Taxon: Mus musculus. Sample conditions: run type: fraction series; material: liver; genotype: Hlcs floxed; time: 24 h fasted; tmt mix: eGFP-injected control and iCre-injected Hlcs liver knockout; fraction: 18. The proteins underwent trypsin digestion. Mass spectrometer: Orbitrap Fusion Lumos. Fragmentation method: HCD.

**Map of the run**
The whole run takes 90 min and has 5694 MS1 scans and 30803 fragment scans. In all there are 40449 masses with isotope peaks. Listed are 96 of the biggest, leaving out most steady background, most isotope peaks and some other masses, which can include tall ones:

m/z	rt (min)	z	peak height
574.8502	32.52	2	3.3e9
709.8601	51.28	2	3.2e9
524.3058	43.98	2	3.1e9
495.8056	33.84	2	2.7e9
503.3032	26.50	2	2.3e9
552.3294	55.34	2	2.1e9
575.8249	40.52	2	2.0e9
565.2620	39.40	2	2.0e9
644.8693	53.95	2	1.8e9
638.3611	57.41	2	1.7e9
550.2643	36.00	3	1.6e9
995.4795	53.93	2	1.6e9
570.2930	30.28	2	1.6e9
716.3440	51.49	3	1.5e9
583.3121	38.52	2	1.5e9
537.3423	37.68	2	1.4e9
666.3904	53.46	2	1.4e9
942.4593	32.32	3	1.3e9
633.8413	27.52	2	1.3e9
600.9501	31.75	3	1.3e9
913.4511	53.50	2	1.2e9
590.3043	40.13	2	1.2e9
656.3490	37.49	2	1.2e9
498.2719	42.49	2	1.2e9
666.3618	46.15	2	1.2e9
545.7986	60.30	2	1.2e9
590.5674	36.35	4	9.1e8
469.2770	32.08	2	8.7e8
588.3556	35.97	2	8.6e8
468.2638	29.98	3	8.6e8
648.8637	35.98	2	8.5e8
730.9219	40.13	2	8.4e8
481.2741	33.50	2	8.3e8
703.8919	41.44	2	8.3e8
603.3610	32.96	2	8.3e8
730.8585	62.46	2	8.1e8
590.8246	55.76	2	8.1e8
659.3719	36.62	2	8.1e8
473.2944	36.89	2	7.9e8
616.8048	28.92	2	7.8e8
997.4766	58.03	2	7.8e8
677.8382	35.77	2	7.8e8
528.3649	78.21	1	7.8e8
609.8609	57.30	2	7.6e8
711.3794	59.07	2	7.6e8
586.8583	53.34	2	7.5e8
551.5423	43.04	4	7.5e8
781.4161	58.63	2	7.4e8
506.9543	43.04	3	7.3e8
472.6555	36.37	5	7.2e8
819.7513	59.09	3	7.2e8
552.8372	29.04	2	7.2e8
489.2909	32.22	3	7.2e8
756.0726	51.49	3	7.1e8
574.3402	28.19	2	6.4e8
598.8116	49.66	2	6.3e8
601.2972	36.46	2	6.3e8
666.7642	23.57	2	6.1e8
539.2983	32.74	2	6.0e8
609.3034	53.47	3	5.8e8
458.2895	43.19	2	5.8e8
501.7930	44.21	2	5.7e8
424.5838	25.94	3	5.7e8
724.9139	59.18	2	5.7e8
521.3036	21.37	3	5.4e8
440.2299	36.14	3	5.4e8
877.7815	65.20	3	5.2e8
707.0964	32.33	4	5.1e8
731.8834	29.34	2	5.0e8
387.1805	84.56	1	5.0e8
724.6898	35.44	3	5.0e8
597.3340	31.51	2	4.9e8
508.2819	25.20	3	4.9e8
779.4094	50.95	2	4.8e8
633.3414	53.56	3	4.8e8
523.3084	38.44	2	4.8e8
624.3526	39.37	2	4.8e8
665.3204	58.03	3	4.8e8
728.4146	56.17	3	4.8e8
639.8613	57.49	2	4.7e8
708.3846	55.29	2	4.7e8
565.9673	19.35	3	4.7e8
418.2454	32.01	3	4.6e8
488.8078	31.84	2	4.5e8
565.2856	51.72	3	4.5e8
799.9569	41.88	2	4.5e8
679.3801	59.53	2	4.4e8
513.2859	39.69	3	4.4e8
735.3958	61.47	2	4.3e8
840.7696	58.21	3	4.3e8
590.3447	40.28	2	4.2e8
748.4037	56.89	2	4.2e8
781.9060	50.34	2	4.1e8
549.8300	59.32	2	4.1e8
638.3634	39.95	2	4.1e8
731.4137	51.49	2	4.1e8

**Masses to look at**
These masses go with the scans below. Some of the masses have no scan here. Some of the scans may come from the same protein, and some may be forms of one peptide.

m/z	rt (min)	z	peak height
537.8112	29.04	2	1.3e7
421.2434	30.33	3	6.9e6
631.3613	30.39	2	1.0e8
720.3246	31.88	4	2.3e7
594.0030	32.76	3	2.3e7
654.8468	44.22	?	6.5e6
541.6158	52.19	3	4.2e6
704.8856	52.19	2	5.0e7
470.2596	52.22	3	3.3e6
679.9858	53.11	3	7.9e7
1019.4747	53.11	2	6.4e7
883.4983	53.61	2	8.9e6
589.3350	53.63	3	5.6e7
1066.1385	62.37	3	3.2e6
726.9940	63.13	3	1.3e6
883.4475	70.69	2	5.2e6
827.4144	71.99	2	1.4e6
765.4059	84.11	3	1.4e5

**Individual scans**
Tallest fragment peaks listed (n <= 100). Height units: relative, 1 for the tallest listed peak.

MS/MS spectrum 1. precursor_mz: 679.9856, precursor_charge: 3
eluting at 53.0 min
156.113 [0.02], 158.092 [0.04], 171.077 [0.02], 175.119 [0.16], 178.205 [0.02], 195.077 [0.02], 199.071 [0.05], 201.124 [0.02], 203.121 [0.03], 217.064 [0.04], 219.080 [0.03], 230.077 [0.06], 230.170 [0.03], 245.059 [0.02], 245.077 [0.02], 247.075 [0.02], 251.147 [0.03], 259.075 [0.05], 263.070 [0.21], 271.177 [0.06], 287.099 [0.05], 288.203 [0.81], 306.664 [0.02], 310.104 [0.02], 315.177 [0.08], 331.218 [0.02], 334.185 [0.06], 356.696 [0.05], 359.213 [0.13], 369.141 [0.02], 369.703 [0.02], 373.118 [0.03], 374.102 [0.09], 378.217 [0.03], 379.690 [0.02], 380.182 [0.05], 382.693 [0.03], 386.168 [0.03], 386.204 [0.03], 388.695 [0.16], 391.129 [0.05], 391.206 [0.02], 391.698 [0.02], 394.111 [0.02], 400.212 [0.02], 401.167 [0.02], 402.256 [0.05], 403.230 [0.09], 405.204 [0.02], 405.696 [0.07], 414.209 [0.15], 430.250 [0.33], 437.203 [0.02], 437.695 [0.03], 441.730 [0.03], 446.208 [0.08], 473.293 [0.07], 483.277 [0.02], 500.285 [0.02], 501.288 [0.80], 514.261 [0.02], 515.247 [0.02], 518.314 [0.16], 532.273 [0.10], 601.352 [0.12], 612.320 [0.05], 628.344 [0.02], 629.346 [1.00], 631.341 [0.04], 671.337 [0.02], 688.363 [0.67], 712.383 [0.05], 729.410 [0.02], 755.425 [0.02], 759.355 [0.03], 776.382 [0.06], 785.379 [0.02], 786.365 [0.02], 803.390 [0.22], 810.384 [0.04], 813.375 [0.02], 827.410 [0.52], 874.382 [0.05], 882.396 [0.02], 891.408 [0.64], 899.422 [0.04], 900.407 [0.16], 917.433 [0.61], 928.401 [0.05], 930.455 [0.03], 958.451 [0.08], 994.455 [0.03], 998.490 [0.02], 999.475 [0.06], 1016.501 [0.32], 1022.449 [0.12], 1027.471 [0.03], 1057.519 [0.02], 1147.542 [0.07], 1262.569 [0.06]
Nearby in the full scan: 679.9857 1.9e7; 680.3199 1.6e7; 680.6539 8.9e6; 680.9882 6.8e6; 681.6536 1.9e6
Likeliest peptide: [TMT6plex]-EAAQM[Oxidation]DMVNDGVEDLR
Confidence in the match: 99%
From: Glutathione S-transferase P 1 (Gstp1, P19157)
What each peak is:
mz,ion
175.119,y1 +R
288.203,y2 +L
403.230,y3 +D
532.273,y4 +E
631.341,y5 +V
688.363,y6 +G
803.390,y7 +D
917.433,y8 +N
1016.501,y9 +V
1147.542,y10 +M
1262.569,y11 +D
359.213,b1 +[TMT6plex]-E
430.250,b2 +A
501.288,b3 +A
629.346,b4 +Q
776.382,b5 +M[Oxidation]
891.408,b6 +D
1022.449,b7 +M
158.092,y1-NH3
271.177,y2-NH3
386.204,y3-NH3
514.261,y4-H2O
515.247,y4-NH3
671.337,y6-NH3
785.379,y7-H2O
786.365,y7-NH3
899.422,y8-H2O
900.407,y8-NH3
998.490,y9-H2O
999.475,y9-NH3
483.277,b3-H2O
612.320,b4-NH3
712.383,b5-CH4SO
759.355,b5-NH3
827.410,b6-CH4SO
874.382,b6-NH3
958.451,b7-CH4SO
1057.519,b8-CH4SO
331.218,a1
402.256,a2
473.293,a3
601.352,a4
994.455,a7
219.080,internal DM-CO
230.077,internal ND
245.077,internal ED
247.075,internal DM
263.070,internal M[Oxidation]D
287.099,internal NDG
386.168,internal VNDG
391.129,internal QM[Oxidation]D
394.111,internal M[Oxidation]DM
401.167,internal DGVE
230.170,intact tag

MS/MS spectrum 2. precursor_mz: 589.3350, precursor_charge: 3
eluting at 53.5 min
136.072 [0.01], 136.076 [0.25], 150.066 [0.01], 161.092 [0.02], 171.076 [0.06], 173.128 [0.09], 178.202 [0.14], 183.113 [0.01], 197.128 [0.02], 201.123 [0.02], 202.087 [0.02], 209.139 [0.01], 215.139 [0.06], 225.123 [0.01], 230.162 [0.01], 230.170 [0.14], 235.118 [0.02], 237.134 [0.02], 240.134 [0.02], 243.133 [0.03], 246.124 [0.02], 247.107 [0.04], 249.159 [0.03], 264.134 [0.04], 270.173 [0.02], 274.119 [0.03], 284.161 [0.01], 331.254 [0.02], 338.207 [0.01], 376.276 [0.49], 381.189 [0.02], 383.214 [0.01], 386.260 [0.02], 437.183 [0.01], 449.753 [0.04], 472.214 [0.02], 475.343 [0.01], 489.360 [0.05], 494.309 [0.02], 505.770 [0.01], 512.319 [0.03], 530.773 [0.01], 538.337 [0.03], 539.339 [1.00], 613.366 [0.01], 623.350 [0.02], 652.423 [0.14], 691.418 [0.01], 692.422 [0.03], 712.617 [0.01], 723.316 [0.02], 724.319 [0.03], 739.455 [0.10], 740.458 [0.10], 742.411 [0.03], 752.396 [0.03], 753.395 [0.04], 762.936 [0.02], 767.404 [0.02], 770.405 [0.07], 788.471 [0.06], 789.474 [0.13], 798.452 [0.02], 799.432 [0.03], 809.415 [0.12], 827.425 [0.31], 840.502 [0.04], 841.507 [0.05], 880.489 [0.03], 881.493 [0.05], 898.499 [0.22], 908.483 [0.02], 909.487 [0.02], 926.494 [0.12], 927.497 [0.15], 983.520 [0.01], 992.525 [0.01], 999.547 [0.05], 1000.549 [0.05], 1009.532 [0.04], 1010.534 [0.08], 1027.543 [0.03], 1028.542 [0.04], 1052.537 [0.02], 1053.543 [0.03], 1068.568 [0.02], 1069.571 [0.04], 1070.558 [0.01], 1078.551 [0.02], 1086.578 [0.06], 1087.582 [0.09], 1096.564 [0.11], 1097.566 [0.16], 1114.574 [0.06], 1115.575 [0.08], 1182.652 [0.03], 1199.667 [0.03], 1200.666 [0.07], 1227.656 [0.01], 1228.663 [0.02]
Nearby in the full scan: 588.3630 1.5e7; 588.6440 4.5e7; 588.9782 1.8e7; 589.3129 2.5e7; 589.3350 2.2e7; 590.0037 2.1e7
Likeliest peptide: ELIREEGVTSLYK[TMT6plex]
Confidence in the match: 99%
From: Mitochondrial carnitine/acylcarnitine carrier protein (Slc25a20, Q9Z2Z6)
What each peak is:
mz,ion
376.276,y1 +K[TMT6plex]
539.339,y2 +Y
270.173,y2^2
652.423,y3 +L
739.455,y4 +S
840.502,y5 +T
243.133,b2 +EL
512.319,b4 +IR
770.405,b6 +EE
827.425,b7 +G
926.494,b8 +V
1027.543,b9 +T
1114.574,b10 +S
1227.656,b11 +L
225.123,b2-H2O
338.207,b3-H2O
494.309,b4-H2O
623.350,b5-H2O
752.396,b6-H2O
809.415,b7-H2O
908.483,b8-H2O
1009.532,b9-H2O
1096.564,b10-H2O
215.139,a2
742.411,a6
799.432,a7
898.499,a8
999.547,a9
1086.578,a10
1199.667,a11
173.128,internal VT-CO
183.113,internal VT-H2O
201.123,internal VT
472.214,internal REEG
136.076,imm(Y)
230.170,intact tag
909.487,b8-H2O+i
1000.549,a9+i
1115.575,b10+i
1228.663,b11+i

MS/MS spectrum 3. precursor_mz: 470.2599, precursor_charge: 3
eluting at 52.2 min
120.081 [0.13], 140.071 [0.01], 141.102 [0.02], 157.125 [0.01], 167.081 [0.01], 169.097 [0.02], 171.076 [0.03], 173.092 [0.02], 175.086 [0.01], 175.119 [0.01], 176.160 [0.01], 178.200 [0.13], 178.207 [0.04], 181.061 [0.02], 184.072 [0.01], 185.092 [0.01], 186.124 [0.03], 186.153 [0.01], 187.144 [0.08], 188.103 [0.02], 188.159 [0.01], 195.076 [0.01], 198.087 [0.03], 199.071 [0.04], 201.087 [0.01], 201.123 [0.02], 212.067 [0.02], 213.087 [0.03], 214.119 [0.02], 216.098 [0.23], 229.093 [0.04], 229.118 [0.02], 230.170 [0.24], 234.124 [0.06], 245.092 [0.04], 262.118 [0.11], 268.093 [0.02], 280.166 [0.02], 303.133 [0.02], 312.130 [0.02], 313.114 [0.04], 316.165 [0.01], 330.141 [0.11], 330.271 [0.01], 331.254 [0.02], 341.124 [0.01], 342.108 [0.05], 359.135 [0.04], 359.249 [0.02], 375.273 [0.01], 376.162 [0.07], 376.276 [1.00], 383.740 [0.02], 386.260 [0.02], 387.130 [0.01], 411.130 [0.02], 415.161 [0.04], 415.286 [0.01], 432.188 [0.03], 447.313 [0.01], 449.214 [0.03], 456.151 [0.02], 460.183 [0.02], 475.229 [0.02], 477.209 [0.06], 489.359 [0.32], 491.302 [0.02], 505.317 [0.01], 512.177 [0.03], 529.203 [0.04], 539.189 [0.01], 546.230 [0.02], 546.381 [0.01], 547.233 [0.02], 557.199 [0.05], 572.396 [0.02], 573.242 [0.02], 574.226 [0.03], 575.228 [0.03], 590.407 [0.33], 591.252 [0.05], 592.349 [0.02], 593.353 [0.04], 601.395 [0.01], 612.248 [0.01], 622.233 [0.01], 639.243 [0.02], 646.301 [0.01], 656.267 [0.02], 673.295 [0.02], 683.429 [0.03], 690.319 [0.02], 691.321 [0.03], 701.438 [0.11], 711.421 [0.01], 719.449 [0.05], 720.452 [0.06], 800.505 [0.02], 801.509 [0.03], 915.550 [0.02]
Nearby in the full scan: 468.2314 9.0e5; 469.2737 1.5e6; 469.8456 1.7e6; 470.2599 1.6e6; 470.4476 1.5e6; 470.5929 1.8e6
Likeliest peptide: TNNFNVETLK[TMT6plex]
Confidence in the match: 99%
From: Glycogen [starch] synthase, liver (Gys2, Q8VCB3) (or a close relative)
What each peak is:
mz,ion
376.276,y1 +K[TMT6plex]
489.359,y2 +L
590.407,y3 +T
719.449,y4 +E
216.098,b2 +TN
330.141,b3 +N
477.209,b4 +F
591.252,b5 +N
690.319,b6 +V
359.249,y1-NH3
572.396,y3-H2O
701.438,y4-H2O
800.505,y5-H2O
198.087,b2-H2O
199.071,b2-NH3
312.130,b3-H2O
313.114,b3-NH3
460.183,b4-NH3
573.242,b5-H2O
574.226,b5-NH3
673.295,b6-NH3
188.103,a2
449.214,a4
186.124,internal NV-CO
201.123,internal VE-CO
214.119,internal NV
229.093,internal NN
229.118,internal VE
234.124,internal NF-CO
262.118,internal NF
376.162,internal NNF
475.229,internal NFNV
120.081,imm(F)
230.170,intact tag

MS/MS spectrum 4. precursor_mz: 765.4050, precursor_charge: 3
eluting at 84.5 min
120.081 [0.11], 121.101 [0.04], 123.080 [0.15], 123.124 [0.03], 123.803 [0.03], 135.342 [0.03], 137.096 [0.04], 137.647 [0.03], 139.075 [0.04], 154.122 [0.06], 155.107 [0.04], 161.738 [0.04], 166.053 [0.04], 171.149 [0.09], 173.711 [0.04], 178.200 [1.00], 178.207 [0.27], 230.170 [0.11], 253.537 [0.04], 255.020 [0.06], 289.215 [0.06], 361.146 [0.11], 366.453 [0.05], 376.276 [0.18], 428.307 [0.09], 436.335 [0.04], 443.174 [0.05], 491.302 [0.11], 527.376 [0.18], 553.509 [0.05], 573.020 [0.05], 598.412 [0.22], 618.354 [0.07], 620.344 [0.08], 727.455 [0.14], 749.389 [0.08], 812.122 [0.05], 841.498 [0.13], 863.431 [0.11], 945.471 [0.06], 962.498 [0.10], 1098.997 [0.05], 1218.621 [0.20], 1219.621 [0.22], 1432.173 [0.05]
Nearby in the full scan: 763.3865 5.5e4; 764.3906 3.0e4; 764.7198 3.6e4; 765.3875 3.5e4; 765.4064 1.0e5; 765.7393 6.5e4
Likeliest peptide: unidentified
Part of the spectrum fits: [TMT6plex]-VVVAENFDDIVNEEDK[TMT6plex] (3+), giving y1 376.276, b2 428.307, y2 491.302, b3 527.376, b4 598.412, y3 620.344, b5 727.455, y4 749.389, b6 841.498, y5 863.431, y6 962.498, b9 1218.621

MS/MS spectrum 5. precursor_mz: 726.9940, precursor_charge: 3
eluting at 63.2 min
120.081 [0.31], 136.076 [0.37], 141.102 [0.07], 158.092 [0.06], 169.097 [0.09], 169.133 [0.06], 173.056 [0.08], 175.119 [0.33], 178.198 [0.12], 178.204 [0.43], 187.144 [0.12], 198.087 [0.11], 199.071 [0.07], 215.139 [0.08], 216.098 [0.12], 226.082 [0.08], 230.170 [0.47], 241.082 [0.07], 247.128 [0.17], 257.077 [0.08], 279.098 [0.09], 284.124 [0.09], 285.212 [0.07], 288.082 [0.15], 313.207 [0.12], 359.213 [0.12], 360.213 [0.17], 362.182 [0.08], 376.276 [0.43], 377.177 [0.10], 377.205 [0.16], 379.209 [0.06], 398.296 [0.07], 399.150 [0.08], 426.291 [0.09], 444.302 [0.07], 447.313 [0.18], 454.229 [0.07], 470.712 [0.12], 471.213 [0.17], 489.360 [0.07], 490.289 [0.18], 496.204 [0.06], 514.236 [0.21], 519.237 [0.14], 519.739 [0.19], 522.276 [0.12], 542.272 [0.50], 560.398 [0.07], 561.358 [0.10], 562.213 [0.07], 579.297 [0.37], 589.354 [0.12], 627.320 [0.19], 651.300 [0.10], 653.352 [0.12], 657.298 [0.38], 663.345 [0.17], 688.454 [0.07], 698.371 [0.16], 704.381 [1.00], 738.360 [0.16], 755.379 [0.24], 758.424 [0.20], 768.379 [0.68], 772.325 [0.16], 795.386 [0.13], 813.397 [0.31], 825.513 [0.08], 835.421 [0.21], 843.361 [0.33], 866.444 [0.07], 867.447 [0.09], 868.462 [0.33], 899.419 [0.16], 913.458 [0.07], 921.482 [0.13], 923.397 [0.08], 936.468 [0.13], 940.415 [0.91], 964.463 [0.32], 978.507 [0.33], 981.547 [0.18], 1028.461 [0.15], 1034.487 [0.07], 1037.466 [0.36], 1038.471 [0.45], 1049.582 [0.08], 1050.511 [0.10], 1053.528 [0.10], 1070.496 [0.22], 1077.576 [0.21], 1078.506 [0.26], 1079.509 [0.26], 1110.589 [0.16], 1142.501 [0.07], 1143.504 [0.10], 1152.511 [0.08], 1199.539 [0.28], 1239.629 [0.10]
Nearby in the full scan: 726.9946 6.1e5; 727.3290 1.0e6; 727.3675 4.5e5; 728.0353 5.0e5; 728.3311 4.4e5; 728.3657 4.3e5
Likeliest peptide: [TMT6plex]-M[Oxidation]LYDMENPPADDYFGR
Confidence in the match: 99%
From: Lipoma-preferred partner homolog (Lpp, Q8BFW7)
What each peak is:
mz,ion
175.119,y1 +R
379.209,y3 +FG
542.272,y4 +Y
657.298,y5 +D
772.325,y6 +D
843.361,y7 +A
940.415,y8 +P
470.712,y8^2
1037.466,y9 +P
519.237,y9^2
377.205,b1 +[TMT6plex]-M[Oxidation]
490.289,b2 +L
653.352,b3 +Y
768.379,b4 +D
899.419,b5 +M
1028.461,b6 +E
1142.501,b7 +N
158.092,y1-NH3
362.182,y3-NH3
923.397,y8-NH3
426.291,b2-CH4SO
589.354,b3-CH4SO
704.381,b4-CH4SO
835.421,b5-CH4SO
964.463,b6-CH4SO
1078.506,b7-CH4SO
284.124,internal PAD
399.150,internal PADD
496.204,internal PPADD
562.213,internal PADDY
120.081,imm(F)
136.076,imm(Y)
230.170,intact tag
519.739,y9^2+i
1038.471,y9+i
1079.509,b7-CH4SO+i
1143.504,b7+i

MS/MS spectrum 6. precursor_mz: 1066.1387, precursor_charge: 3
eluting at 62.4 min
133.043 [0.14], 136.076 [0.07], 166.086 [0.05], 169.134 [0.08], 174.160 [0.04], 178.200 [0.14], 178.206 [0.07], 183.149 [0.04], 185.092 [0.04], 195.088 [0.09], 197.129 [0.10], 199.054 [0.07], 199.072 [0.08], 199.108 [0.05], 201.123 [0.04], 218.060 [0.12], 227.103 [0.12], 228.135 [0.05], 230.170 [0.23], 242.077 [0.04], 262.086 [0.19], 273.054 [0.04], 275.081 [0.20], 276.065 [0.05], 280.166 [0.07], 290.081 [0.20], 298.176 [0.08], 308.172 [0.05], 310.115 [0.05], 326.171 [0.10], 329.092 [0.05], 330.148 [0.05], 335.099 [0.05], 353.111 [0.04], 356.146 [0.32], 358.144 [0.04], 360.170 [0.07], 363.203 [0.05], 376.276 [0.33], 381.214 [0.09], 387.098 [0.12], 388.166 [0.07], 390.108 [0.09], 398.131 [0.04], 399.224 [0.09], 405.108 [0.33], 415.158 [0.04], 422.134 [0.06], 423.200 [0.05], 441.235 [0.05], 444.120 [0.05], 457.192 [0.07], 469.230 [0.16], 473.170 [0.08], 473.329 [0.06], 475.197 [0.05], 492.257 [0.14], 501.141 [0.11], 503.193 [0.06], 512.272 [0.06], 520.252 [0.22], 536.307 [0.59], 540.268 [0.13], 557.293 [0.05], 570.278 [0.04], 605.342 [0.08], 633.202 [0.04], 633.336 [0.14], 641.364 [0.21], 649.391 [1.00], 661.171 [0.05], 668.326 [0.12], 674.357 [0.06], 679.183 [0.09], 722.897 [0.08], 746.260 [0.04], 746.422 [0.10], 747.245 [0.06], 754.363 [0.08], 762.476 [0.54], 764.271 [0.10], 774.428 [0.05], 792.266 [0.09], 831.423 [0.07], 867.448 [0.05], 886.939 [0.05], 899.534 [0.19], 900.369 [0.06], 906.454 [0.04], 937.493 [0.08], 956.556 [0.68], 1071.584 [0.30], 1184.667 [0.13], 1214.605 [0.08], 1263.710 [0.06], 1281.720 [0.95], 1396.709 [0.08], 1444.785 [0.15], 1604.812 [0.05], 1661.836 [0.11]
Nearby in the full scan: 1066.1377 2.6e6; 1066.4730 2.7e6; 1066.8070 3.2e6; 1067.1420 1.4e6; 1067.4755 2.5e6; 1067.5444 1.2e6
Likeliest peptide: C[Carbamidomethyl]EDC[Carbamidomethyl]GGLLSEGDNQGC[Carbamidomethyl]YPLDGHILC[Carbamidomethyl]K[TMT6plex]
Confidence in the match: 99%
From: Lipoma-preferred partner homolog (Lpp, Q8BFW7)
What each peak is:
mz,ion
376.276,y1 +K[TMT6plex]
536.307,y2 +C[Carbamidomethyl]
649.391,y3 +L
762.476,y4 +I
899.534,y5 +H
956.556,y6 +G
1071.584,y7 +D
1184.667,y8 +L
1281.720,y9 +P
641.364,y9^2
1444.785,y10 +Y
722.897,y10^2
1604.812,y11 +C[Carbamidomethyl]
1661.836,y12 +G
831.423,y12^2
290.081,b2 +C[Carbamidomethyl]E
405.108,b3 +D
679.183,b6 +C[Carbamidomethyl]GG
792.266,b7 +L
1263.710,y9-H2O
886.939,y13-NH3^2
387.098,b3-H2O
661.171,b6-H2O
133.043,a1
262.086,a2
764.271,a7
195.088,internal GH
201.123,internal LS
218.060,internal C[Carbamidomethyl]G
228.135,internal GGL
275.081,internal C[Carbamidomethyl]GG
276.065,internal DC[Carbamidomethyl]
308.172,internal GHI
310.115,internal DGH
326.171,internal PLD
388.166,internal C[Carbamidomethyl]GGL
390.108,internal DC[Carbamidomethyl]GG
415.158,internal GDNQ
423.200,internal LDGH
520.252,internal PLDGH
633.336,internal PLDGHI
136.076,imm(Y)
230.170,intact tag

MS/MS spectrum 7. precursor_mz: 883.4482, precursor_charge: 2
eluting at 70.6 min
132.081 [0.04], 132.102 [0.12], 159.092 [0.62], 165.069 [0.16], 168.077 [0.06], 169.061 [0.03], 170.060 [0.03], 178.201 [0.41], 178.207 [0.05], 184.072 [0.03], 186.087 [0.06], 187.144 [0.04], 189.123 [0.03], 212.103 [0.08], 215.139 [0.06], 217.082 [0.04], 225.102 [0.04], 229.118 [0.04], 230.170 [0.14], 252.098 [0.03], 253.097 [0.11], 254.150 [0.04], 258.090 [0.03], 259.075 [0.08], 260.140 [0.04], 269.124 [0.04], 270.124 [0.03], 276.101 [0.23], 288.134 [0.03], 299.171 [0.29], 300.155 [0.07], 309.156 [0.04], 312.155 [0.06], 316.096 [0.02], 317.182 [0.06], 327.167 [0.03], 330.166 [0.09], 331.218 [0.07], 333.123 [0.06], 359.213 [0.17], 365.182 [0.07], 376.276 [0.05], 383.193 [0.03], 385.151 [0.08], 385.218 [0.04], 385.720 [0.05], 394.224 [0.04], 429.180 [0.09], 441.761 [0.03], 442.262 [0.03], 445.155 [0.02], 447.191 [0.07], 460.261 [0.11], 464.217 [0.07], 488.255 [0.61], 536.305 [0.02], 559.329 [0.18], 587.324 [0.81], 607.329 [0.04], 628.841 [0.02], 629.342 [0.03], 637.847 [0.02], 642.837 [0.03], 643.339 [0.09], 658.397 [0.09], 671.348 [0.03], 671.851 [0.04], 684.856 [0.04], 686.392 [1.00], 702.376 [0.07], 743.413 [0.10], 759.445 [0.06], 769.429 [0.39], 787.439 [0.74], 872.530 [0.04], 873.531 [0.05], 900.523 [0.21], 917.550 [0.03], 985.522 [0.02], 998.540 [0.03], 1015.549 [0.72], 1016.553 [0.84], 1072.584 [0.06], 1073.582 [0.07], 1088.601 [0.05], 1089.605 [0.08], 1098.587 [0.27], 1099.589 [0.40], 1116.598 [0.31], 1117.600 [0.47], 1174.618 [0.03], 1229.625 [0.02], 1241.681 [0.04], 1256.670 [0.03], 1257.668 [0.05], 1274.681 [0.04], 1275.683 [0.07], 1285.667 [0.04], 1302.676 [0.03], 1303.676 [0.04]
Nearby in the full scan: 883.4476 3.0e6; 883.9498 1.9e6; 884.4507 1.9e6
Likeliest peptide: [TMT6plex]-EEVVTIDTWM[Oxidation]QGL
Confidence in the match: 99%
From: Glutathione S-transferase P 1 (Gstp1, P19157) (or a close relative)
What each peak is:
mz,ion
132.102,y1 +L
189.123,y2 +G
317.182,y3 +Q
464.217,y4 +M[Oxidation]
359.213,b1 +[TMT6plex]-E
488.255,b2 +E
587.324,b3 +V
686.392,b4 +V
787.439,b5 +T
900.523,b6 +I
1015.549,b7 +D
1116.598,b8 +T
1302.676,b9 +W
299.171,y3-H2O
300.155,y3-NH3
447.191,y4-NH3
769.429,b5-H2O
1098.587,b8-H2O
331.218,a1
460.261,a2
559.329,a3
658.397,a4
759.445,a5
872.530,a6
1088.601,a8
1274.681,a9
186.087,internal QG
187.144,internal TI-CO
215.139,internal TI
217.082,internal DT
229.118,internal EV
260.140,internal TW-CO
270.124,internal TW-H2O
276.101,internal M[Oxidation]Q
288.134,internal TW
312.155,internal TID-H2O
330.166,internal TID
333.123,internal M[Oxidation]QG
159.092,imm(W)
230.170,intact tag
1016.553,b7+i
1303.676,b9+i

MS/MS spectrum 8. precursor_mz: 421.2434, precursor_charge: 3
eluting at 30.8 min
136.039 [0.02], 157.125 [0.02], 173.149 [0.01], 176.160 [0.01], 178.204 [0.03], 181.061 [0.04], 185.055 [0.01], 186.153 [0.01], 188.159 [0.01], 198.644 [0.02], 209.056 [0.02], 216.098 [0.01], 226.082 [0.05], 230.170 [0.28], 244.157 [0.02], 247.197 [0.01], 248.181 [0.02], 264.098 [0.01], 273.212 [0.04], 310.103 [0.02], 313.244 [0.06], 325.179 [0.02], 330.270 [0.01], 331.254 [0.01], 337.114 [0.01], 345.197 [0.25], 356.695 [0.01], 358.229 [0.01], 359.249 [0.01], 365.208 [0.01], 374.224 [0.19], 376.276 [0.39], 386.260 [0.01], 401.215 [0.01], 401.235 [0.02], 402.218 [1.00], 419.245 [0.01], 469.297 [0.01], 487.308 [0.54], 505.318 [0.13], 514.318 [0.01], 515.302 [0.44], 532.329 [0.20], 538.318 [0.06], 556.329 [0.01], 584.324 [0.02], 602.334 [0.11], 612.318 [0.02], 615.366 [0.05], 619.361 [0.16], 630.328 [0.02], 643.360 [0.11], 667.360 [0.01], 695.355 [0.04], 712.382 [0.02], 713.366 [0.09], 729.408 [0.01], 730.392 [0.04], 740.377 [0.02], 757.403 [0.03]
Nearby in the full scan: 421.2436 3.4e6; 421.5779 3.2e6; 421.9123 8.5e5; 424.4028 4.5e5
Likeliest peptide: [TMT6plex]-DGLQNEK[TMT6plex]
Confidence in the match: 99%
From: Hydroxymethylglutaryl-CoA lyase, mitochondrial (Hmgcl, P38060) (or a close relative)
What each peak is:
mz,ion
376.276,y1 +K[TMT6plex]
505.318,y2 +E
619.361,y3 +N
345.197,b1 +[TMT6plex]-D
402.218,b2 +G
515.302,b3 +L
643.360,b4 +Q
757.403,b5 +N
359.249,y1-NH3
244.157,y2-H2O^2
602.334,y3-NH3
729.408,y4-H2O
730.392,y4-NH3
365.208,y4-H2O^2
740.377,b5-NH3
374.224,a2
487.308,a3
615.366,a4
230.170,intact tag

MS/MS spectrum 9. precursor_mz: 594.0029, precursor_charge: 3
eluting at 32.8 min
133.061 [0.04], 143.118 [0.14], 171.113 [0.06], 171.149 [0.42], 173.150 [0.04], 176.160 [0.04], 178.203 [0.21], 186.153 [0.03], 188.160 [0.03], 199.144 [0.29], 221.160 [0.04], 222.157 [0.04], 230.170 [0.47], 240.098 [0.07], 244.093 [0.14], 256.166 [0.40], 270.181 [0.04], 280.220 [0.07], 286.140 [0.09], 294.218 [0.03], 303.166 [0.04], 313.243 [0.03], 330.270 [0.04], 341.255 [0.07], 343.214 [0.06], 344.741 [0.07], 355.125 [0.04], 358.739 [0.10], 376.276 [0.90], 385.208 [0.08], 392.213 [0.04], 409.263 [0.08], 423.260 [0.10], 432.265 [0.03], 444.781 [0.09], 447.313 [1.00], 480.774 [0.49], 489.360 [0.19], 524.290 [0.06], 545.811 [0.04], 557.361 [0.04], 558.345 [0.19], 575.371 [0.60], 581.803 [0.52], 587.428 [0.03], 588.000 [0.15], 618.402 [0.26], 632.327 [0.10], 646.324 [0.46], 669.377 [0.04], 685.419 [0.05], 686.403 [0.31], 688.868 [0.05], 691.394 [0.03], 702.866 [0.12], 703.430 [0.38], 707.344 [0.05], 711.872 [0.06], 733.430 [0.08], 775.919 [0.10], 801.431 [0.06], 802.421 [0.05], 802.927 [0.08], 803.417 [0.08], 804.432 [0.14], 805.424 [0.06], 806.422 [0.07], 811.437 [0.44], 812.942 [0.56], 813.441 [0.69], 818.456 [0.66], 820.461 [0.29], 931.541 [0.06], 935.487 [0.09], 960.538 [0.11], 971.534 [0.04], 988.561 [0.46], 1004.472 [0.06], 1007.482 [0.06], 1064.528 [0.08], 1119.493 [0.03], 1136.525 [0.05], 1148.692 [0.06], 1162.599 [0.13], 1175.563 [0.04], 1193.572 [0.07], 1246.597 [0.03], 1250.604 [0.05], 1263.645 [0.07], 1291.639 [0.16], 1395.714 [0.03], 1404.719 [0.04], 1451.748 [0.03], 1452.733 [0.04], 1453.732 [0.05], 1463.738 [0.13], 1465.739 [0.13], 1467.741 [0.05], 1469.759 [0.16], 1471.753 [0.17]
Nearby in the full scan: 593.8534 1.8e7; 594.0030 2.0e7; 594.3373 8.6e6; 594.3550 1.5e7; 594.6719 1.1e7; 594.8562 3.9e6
Likeliest peptide: [TMT6plex]-K[TMT6plex]EEDSDEIK[TMT6plex]
Confidence in the match: 99%
From: Cysteine and histidine-rich domain-containing protein 1 (Chordc1, Q9D1P4)
What each peak is:
mz,ion
376.276,y1 +K[TMT6plex]
489.360,y2 +I
618.402,y3 +E
733.430,y4 +D
820.461,y5 +S
935.487,y6 +D
1064.528,y7 +E
1193.572,y8 +E
587.428,b1 +[TMT6plex]-K[TMT6plex]
294.218,b1^2
358.739,b2^2 +E
423.260,b3^2 +E
960.538,b4 +D
480.774,b4^2
524.290,b5^2 +S
1162.599,b6 +D
581.803,b6^2
1291.639,b7 +E
646.324,b7^2
1404.719,b8 +I
702.866,b8^2
1175.563,y8-H2O
1263.645,a7
588.000,parent-H2O^3
230.170,intact tag

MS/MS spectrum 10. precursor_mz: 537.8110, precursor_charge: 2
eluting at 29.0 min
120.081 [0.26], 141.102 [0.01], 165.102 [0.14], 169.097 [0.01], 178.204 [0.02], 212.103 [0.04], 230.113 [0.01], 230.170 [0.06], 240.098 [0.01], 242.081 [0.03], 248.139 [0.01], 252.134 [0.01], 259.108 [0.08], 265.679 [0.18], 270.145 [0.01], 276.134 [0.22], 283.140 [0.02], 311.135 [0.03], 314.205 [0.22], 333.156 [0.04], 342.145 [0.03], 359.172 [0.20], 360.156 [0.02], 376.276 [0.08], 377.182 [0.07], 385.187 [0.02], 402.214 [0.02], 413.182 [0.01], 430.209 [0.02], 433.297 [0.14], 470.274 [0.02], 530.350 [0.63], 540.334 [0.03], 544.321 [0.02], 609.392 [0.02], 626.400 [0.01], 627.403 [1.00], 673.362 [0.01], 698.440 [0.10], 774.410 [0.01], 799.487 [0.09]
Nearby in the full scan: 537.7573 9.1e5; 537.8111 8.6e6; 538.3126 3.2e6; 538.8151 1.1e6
Likeliest peptide: FQTAPPGK[TMT6plex]
Confidence in the match: 99%
From: Mitochondrial carnitine/acylcarnitine carrier protein (Slc25a20, Q9Z2Z6)
What each peak is:
mz,ion
376.276,y1 +K[TMT6plex]
433.297,y2 +G
530.350,y3 +P
627.403,y4 +P
314.205,y4^2
698.440,y5 +A
799.487,y6 +T
276.134,b2 +FQ
377.182,b3 +T
609.392,y4-H2O
259.108,b2-NH3
359.172,b3-H2O
360.156,b3-NH3
430.209,b4-H2O
248.139,a2
141.102,internal AP-CO
169.097,internal AP
212.103,internal QT-H2O
230.113,internal QT
252.134,internal PPG
270.145,internal TAP
120.081,imm(F)
230.170,intact tag

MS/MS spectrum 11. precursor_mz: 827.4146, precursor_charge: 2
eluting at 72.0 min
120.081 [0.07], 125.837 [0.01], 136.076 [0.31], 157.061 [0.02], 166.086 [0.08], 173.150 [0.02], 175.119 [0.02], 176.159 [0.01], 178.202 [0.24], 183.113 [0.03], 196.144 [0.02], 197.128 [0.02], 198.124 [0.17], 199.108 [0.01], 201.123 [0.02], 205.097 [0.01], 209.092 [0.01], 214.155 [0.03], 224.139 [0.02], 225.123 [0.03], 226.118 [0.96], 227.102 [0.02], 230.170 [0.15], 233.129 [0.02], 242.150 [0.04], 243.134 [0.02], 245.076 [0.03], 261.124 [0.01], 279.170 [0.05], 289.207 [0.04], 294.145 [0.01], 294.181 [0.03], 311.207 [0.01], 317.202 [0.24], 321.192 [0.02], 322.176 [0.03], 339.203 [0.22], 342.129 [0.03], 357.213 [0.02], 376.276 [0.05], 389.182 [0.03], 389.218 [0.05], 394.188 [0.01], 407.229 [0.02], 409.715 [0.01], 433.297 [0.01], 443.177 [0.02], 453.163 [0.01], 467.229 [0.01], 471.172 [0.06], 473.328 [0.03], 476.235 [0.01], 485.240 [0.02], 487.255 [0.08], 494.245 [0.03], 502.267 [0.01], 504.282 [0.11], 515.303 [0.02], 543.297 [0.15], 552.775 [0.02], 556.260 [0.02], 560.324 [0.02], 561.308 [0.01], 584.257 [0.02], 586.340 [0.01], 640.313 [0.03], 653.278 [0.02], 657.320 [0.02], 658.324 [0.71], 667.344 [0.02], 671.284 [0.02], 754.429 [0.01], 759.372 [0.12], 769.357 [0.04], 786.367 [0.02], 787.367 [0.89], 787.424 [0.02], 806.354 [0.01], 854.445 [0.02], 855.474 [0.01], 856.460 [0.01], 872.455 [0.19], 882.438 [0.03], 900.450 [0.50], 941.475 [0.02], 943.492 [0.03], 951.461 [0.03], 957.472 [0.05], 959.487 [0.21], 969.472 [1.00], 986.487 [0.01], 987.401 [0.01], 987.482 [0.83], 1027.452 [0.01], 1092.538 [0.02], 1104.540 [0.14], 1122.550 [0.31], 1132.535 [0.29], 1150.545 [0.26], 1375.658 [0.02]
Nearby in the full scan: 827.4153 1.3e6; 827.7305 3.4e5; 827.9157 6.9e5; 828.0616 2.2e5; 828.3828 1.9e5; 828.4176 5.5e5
Likeliest peptide: [TMT6plex]-SPEDELSYPQLF
Confidence in the match: 99%
From: Mitochondrial carnitine/acylcarnitine carrier protein (Slc25a20, Q9Z2Z6)
What each peak is:
mz,ion
166.086,y1 +F
279.170,y2 +L
407.229,y3 +Q
504.282,y4 +P
667.344,y5 +Y
317.202,b1 +[TMT6plex]-S
543.297,b3 +PE
658.324,b4 +D
787.367,b5 +E
900.450,b6 +L
987.482,b7 +S
1150.545,b8 +Y
1375.658,b10 +PQ
389.218,y3-H2O
487.255,y4-NH3
640.313,b4-H2O
769.357,b5-H2O
882.438,b6-H2O
969.472,b7-H2O
1132.535,b8-H2O
289.207,a1
515.303,a3
759.372,a5
872.455,a6
959.487,a7
1122.550,a8
183.113,internal LS-H2O
198.124,internal PQ-CO
199.108,internal PE-CO
201.123,internal LS
209.092,internal PE-H2O
214.155,internal QL-CO
225.123,internal EL-H2O
226.118,internal PQ
227.102,internal PE
233.129,internal YP-CO
242.150,internal QL
243.134,internal EL
245.076,internal ED
261.124,internal YP
339.203,internal PQL
342.129,internal PED
389.182,internal YPQ
471.172,internal PEDE
502.267,internal YPQL
584.257,internal PEDEL
671.284,internal PEDELS
120.081,imm(F)
136.076,imm(Y)
230.170,intact tag

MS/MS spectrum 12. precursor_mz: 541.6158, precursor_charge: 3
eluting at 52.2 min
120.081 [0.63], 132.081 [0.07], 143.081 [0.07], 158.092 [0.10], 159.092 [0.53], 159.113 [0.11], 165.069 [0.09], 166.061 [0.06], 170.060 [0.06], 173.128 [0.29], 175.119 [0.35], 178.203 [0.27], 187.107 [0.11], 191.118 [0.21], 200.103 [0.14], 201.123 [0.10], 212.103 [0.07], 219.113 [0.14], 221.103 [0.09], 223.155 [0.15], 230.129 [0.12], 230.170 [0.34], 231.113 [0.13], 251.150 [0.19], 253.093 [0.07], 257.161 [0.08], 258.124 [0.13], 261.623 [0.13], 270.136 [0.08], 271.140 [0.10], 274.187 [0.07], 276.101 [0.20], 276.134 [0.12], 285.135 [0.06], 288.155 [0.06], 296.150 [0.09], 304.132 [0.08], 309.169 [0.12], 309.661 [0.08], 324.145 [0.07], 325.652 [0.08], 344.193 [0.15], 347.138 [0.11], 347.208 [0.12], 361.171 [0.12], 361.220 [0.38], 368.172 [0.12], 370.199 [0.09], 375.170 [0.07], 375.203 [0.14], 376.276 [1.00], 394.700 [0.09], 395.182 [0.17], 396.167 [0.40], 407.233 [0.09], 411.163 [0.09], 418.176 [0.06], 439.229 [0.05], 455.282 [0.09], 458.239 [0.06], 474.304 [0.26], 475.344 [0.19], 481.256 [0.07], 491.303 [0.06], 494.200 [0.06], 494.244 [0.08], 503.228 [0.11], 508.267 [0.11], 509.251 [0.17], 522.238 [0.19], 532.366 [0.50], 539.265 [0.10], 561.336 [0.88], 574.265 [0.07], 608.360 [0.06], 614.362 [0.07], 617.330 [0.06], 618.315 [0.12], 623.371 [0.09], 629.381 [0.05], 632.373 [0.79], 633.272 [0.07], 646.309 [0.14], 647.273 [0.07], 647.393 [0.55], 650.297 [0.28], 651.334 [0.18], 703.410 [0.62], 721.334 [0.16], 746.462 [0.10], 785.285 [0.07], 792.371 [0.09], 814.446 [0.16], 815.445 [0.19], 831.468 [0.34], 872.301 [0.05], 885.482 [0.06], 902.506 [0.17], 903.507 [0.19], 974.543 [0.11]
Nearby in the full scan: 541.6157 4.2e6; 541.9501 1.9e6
Likeliest peptide: FAGVM[Oxidation]QAAQAASISVR
Confidence in the match: 99%
From: Hydroxymethylglutaryl-CoA lyase, mitochondrial (Hmgcl, P38060)
What each peak is:
mz,ion
175.119,y1 +R
274.187,y2 +V
361.220,y3 +S
474.304,y4 +I
561.336,y5 +S
632.373,y6 +A
703.410,y7 +A
831.468,y8 +Q
902.506,y9 +A
219.113,b2 +FA
276.134,b3 +G
375.203,b4 +V
522.238,b5 +M[Oxidation]
650.297,b6 +Q
721.334,b7 +A
792.371,b8 +A
158.092,y1-NH3
257.161,y2-NH3
344.193,y3-NH3
614.362,y6-H2O
814.446,y8-NH3
407.233,y8-H2O^2
885.482,y9-NH3
258.124,b3-H2O
458.239,b5-CH4SO
633.272,b6-NH3
191.118,a2
347.208,a4
494.244,a5
271.140,internal QAA
288.155,internal SIS
304.132,internal GVM[Oxidation]
347.138,internal M[Oxidation]QA
375.170,internal VM[Oxidation]Q
418.176,internal M[Oxidation]QAA
120.081,imm(F)
903.507,y9+i

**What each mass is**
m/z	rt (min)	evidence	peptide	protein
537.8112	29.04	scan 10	FQTAPPGK[TMT6plex]	Slc25a20
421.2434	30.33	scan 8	[TMT6plex]-DGLQNEK[TMT6plex]	Hmgcl (or a close relative)
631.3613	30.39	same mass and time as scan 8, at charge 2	[TMT6plex]-DGLQNEK[TMT6plex]	Hmgcl (or a close relative)
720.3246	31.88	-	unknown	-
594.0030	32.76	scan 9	[TMT6plex]-K[TMT6plex]EEDSDEIK[TMT6plex]	Chordc1
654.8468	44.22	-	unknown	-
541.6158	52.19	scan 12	FAGVM[Oxidation]QAAQAASISVR	Hmgcl
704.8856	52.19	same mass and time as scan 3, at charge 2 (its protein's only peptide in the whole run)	TNNFNVETLK[TMT6plex]	Gys2 (or a close relative) (rests on one peptide)
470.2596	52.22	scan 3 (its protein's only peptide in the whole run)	TNNFNVETLK[TMT6plex]	Gys2 (or a close relative) (rests on one peptide)
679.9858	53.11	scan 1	[TMT6plex]-EAAQM[Oxidation]DMVNDGVEDLR	Gstp1
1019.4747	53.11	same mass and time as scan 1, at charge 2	[TMT6plex]-EAAQM[Oxidation]DMVNDGVEDLR	Gstp1
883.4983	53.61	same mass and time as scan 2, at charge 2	ELIREEGVTSLYK[TMT6plex]	Slc25a20
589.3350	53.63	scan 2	ELIREEGVTSLYK[TMT6plex]	Slc25a20
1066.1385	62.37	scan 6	C[Carbamidomethyl]EDC[Carbamidomethyl]GGLLSEGDNQGC[Carbamidomethyl]YPLDGHILC[Carbamidomethyl]K[TMT6plex]	Lpp
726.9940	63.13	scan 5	[TMT6plex]-M[Oxidation]LYDMENPPADDYFGR	Lpp
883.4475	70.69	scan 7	[TMT6plex]-EEVVTIDTWM[Oxidation]QGL	Gstp1 (or a close relative)
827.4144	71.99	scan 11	[TMT6plex]-SPEDELSYPQLF	Slc25a20
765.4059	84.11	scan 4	unknown	-

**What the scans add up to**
- Scans 1 and 7: 2 peptides of Glutathione S-transferase P 1 (Gstp1, P19157). These scans cover residues 31-43 and 86-101 of its 210 residues. 1 of the peptides could also come from a close relative.
- Scans 2, 10 and 11: 3 peptides of Mitochondrial carnitine/acylcarnitine carrier protein (Slc25a20, Q9Z2Z6). These scans cover residues 103-114, 237-244 and 255-267 of its 301 residues.
- Scans 5 and 6: 2 peptides of Lipoma-preferred partner homolog (Lpp, Q8BFW7). These scans cover residues 401-416 and 570-595 of its 613 residues.
- Scans 8 and 12: 2 peptides of Hydroxymethylglutaryl-CoA lyase, mitochondrial (Hmgcl, P38060). These scans cover residues 42-48 and 150-165 of its 325 residues. 1 of the peptides could also come from a close relative.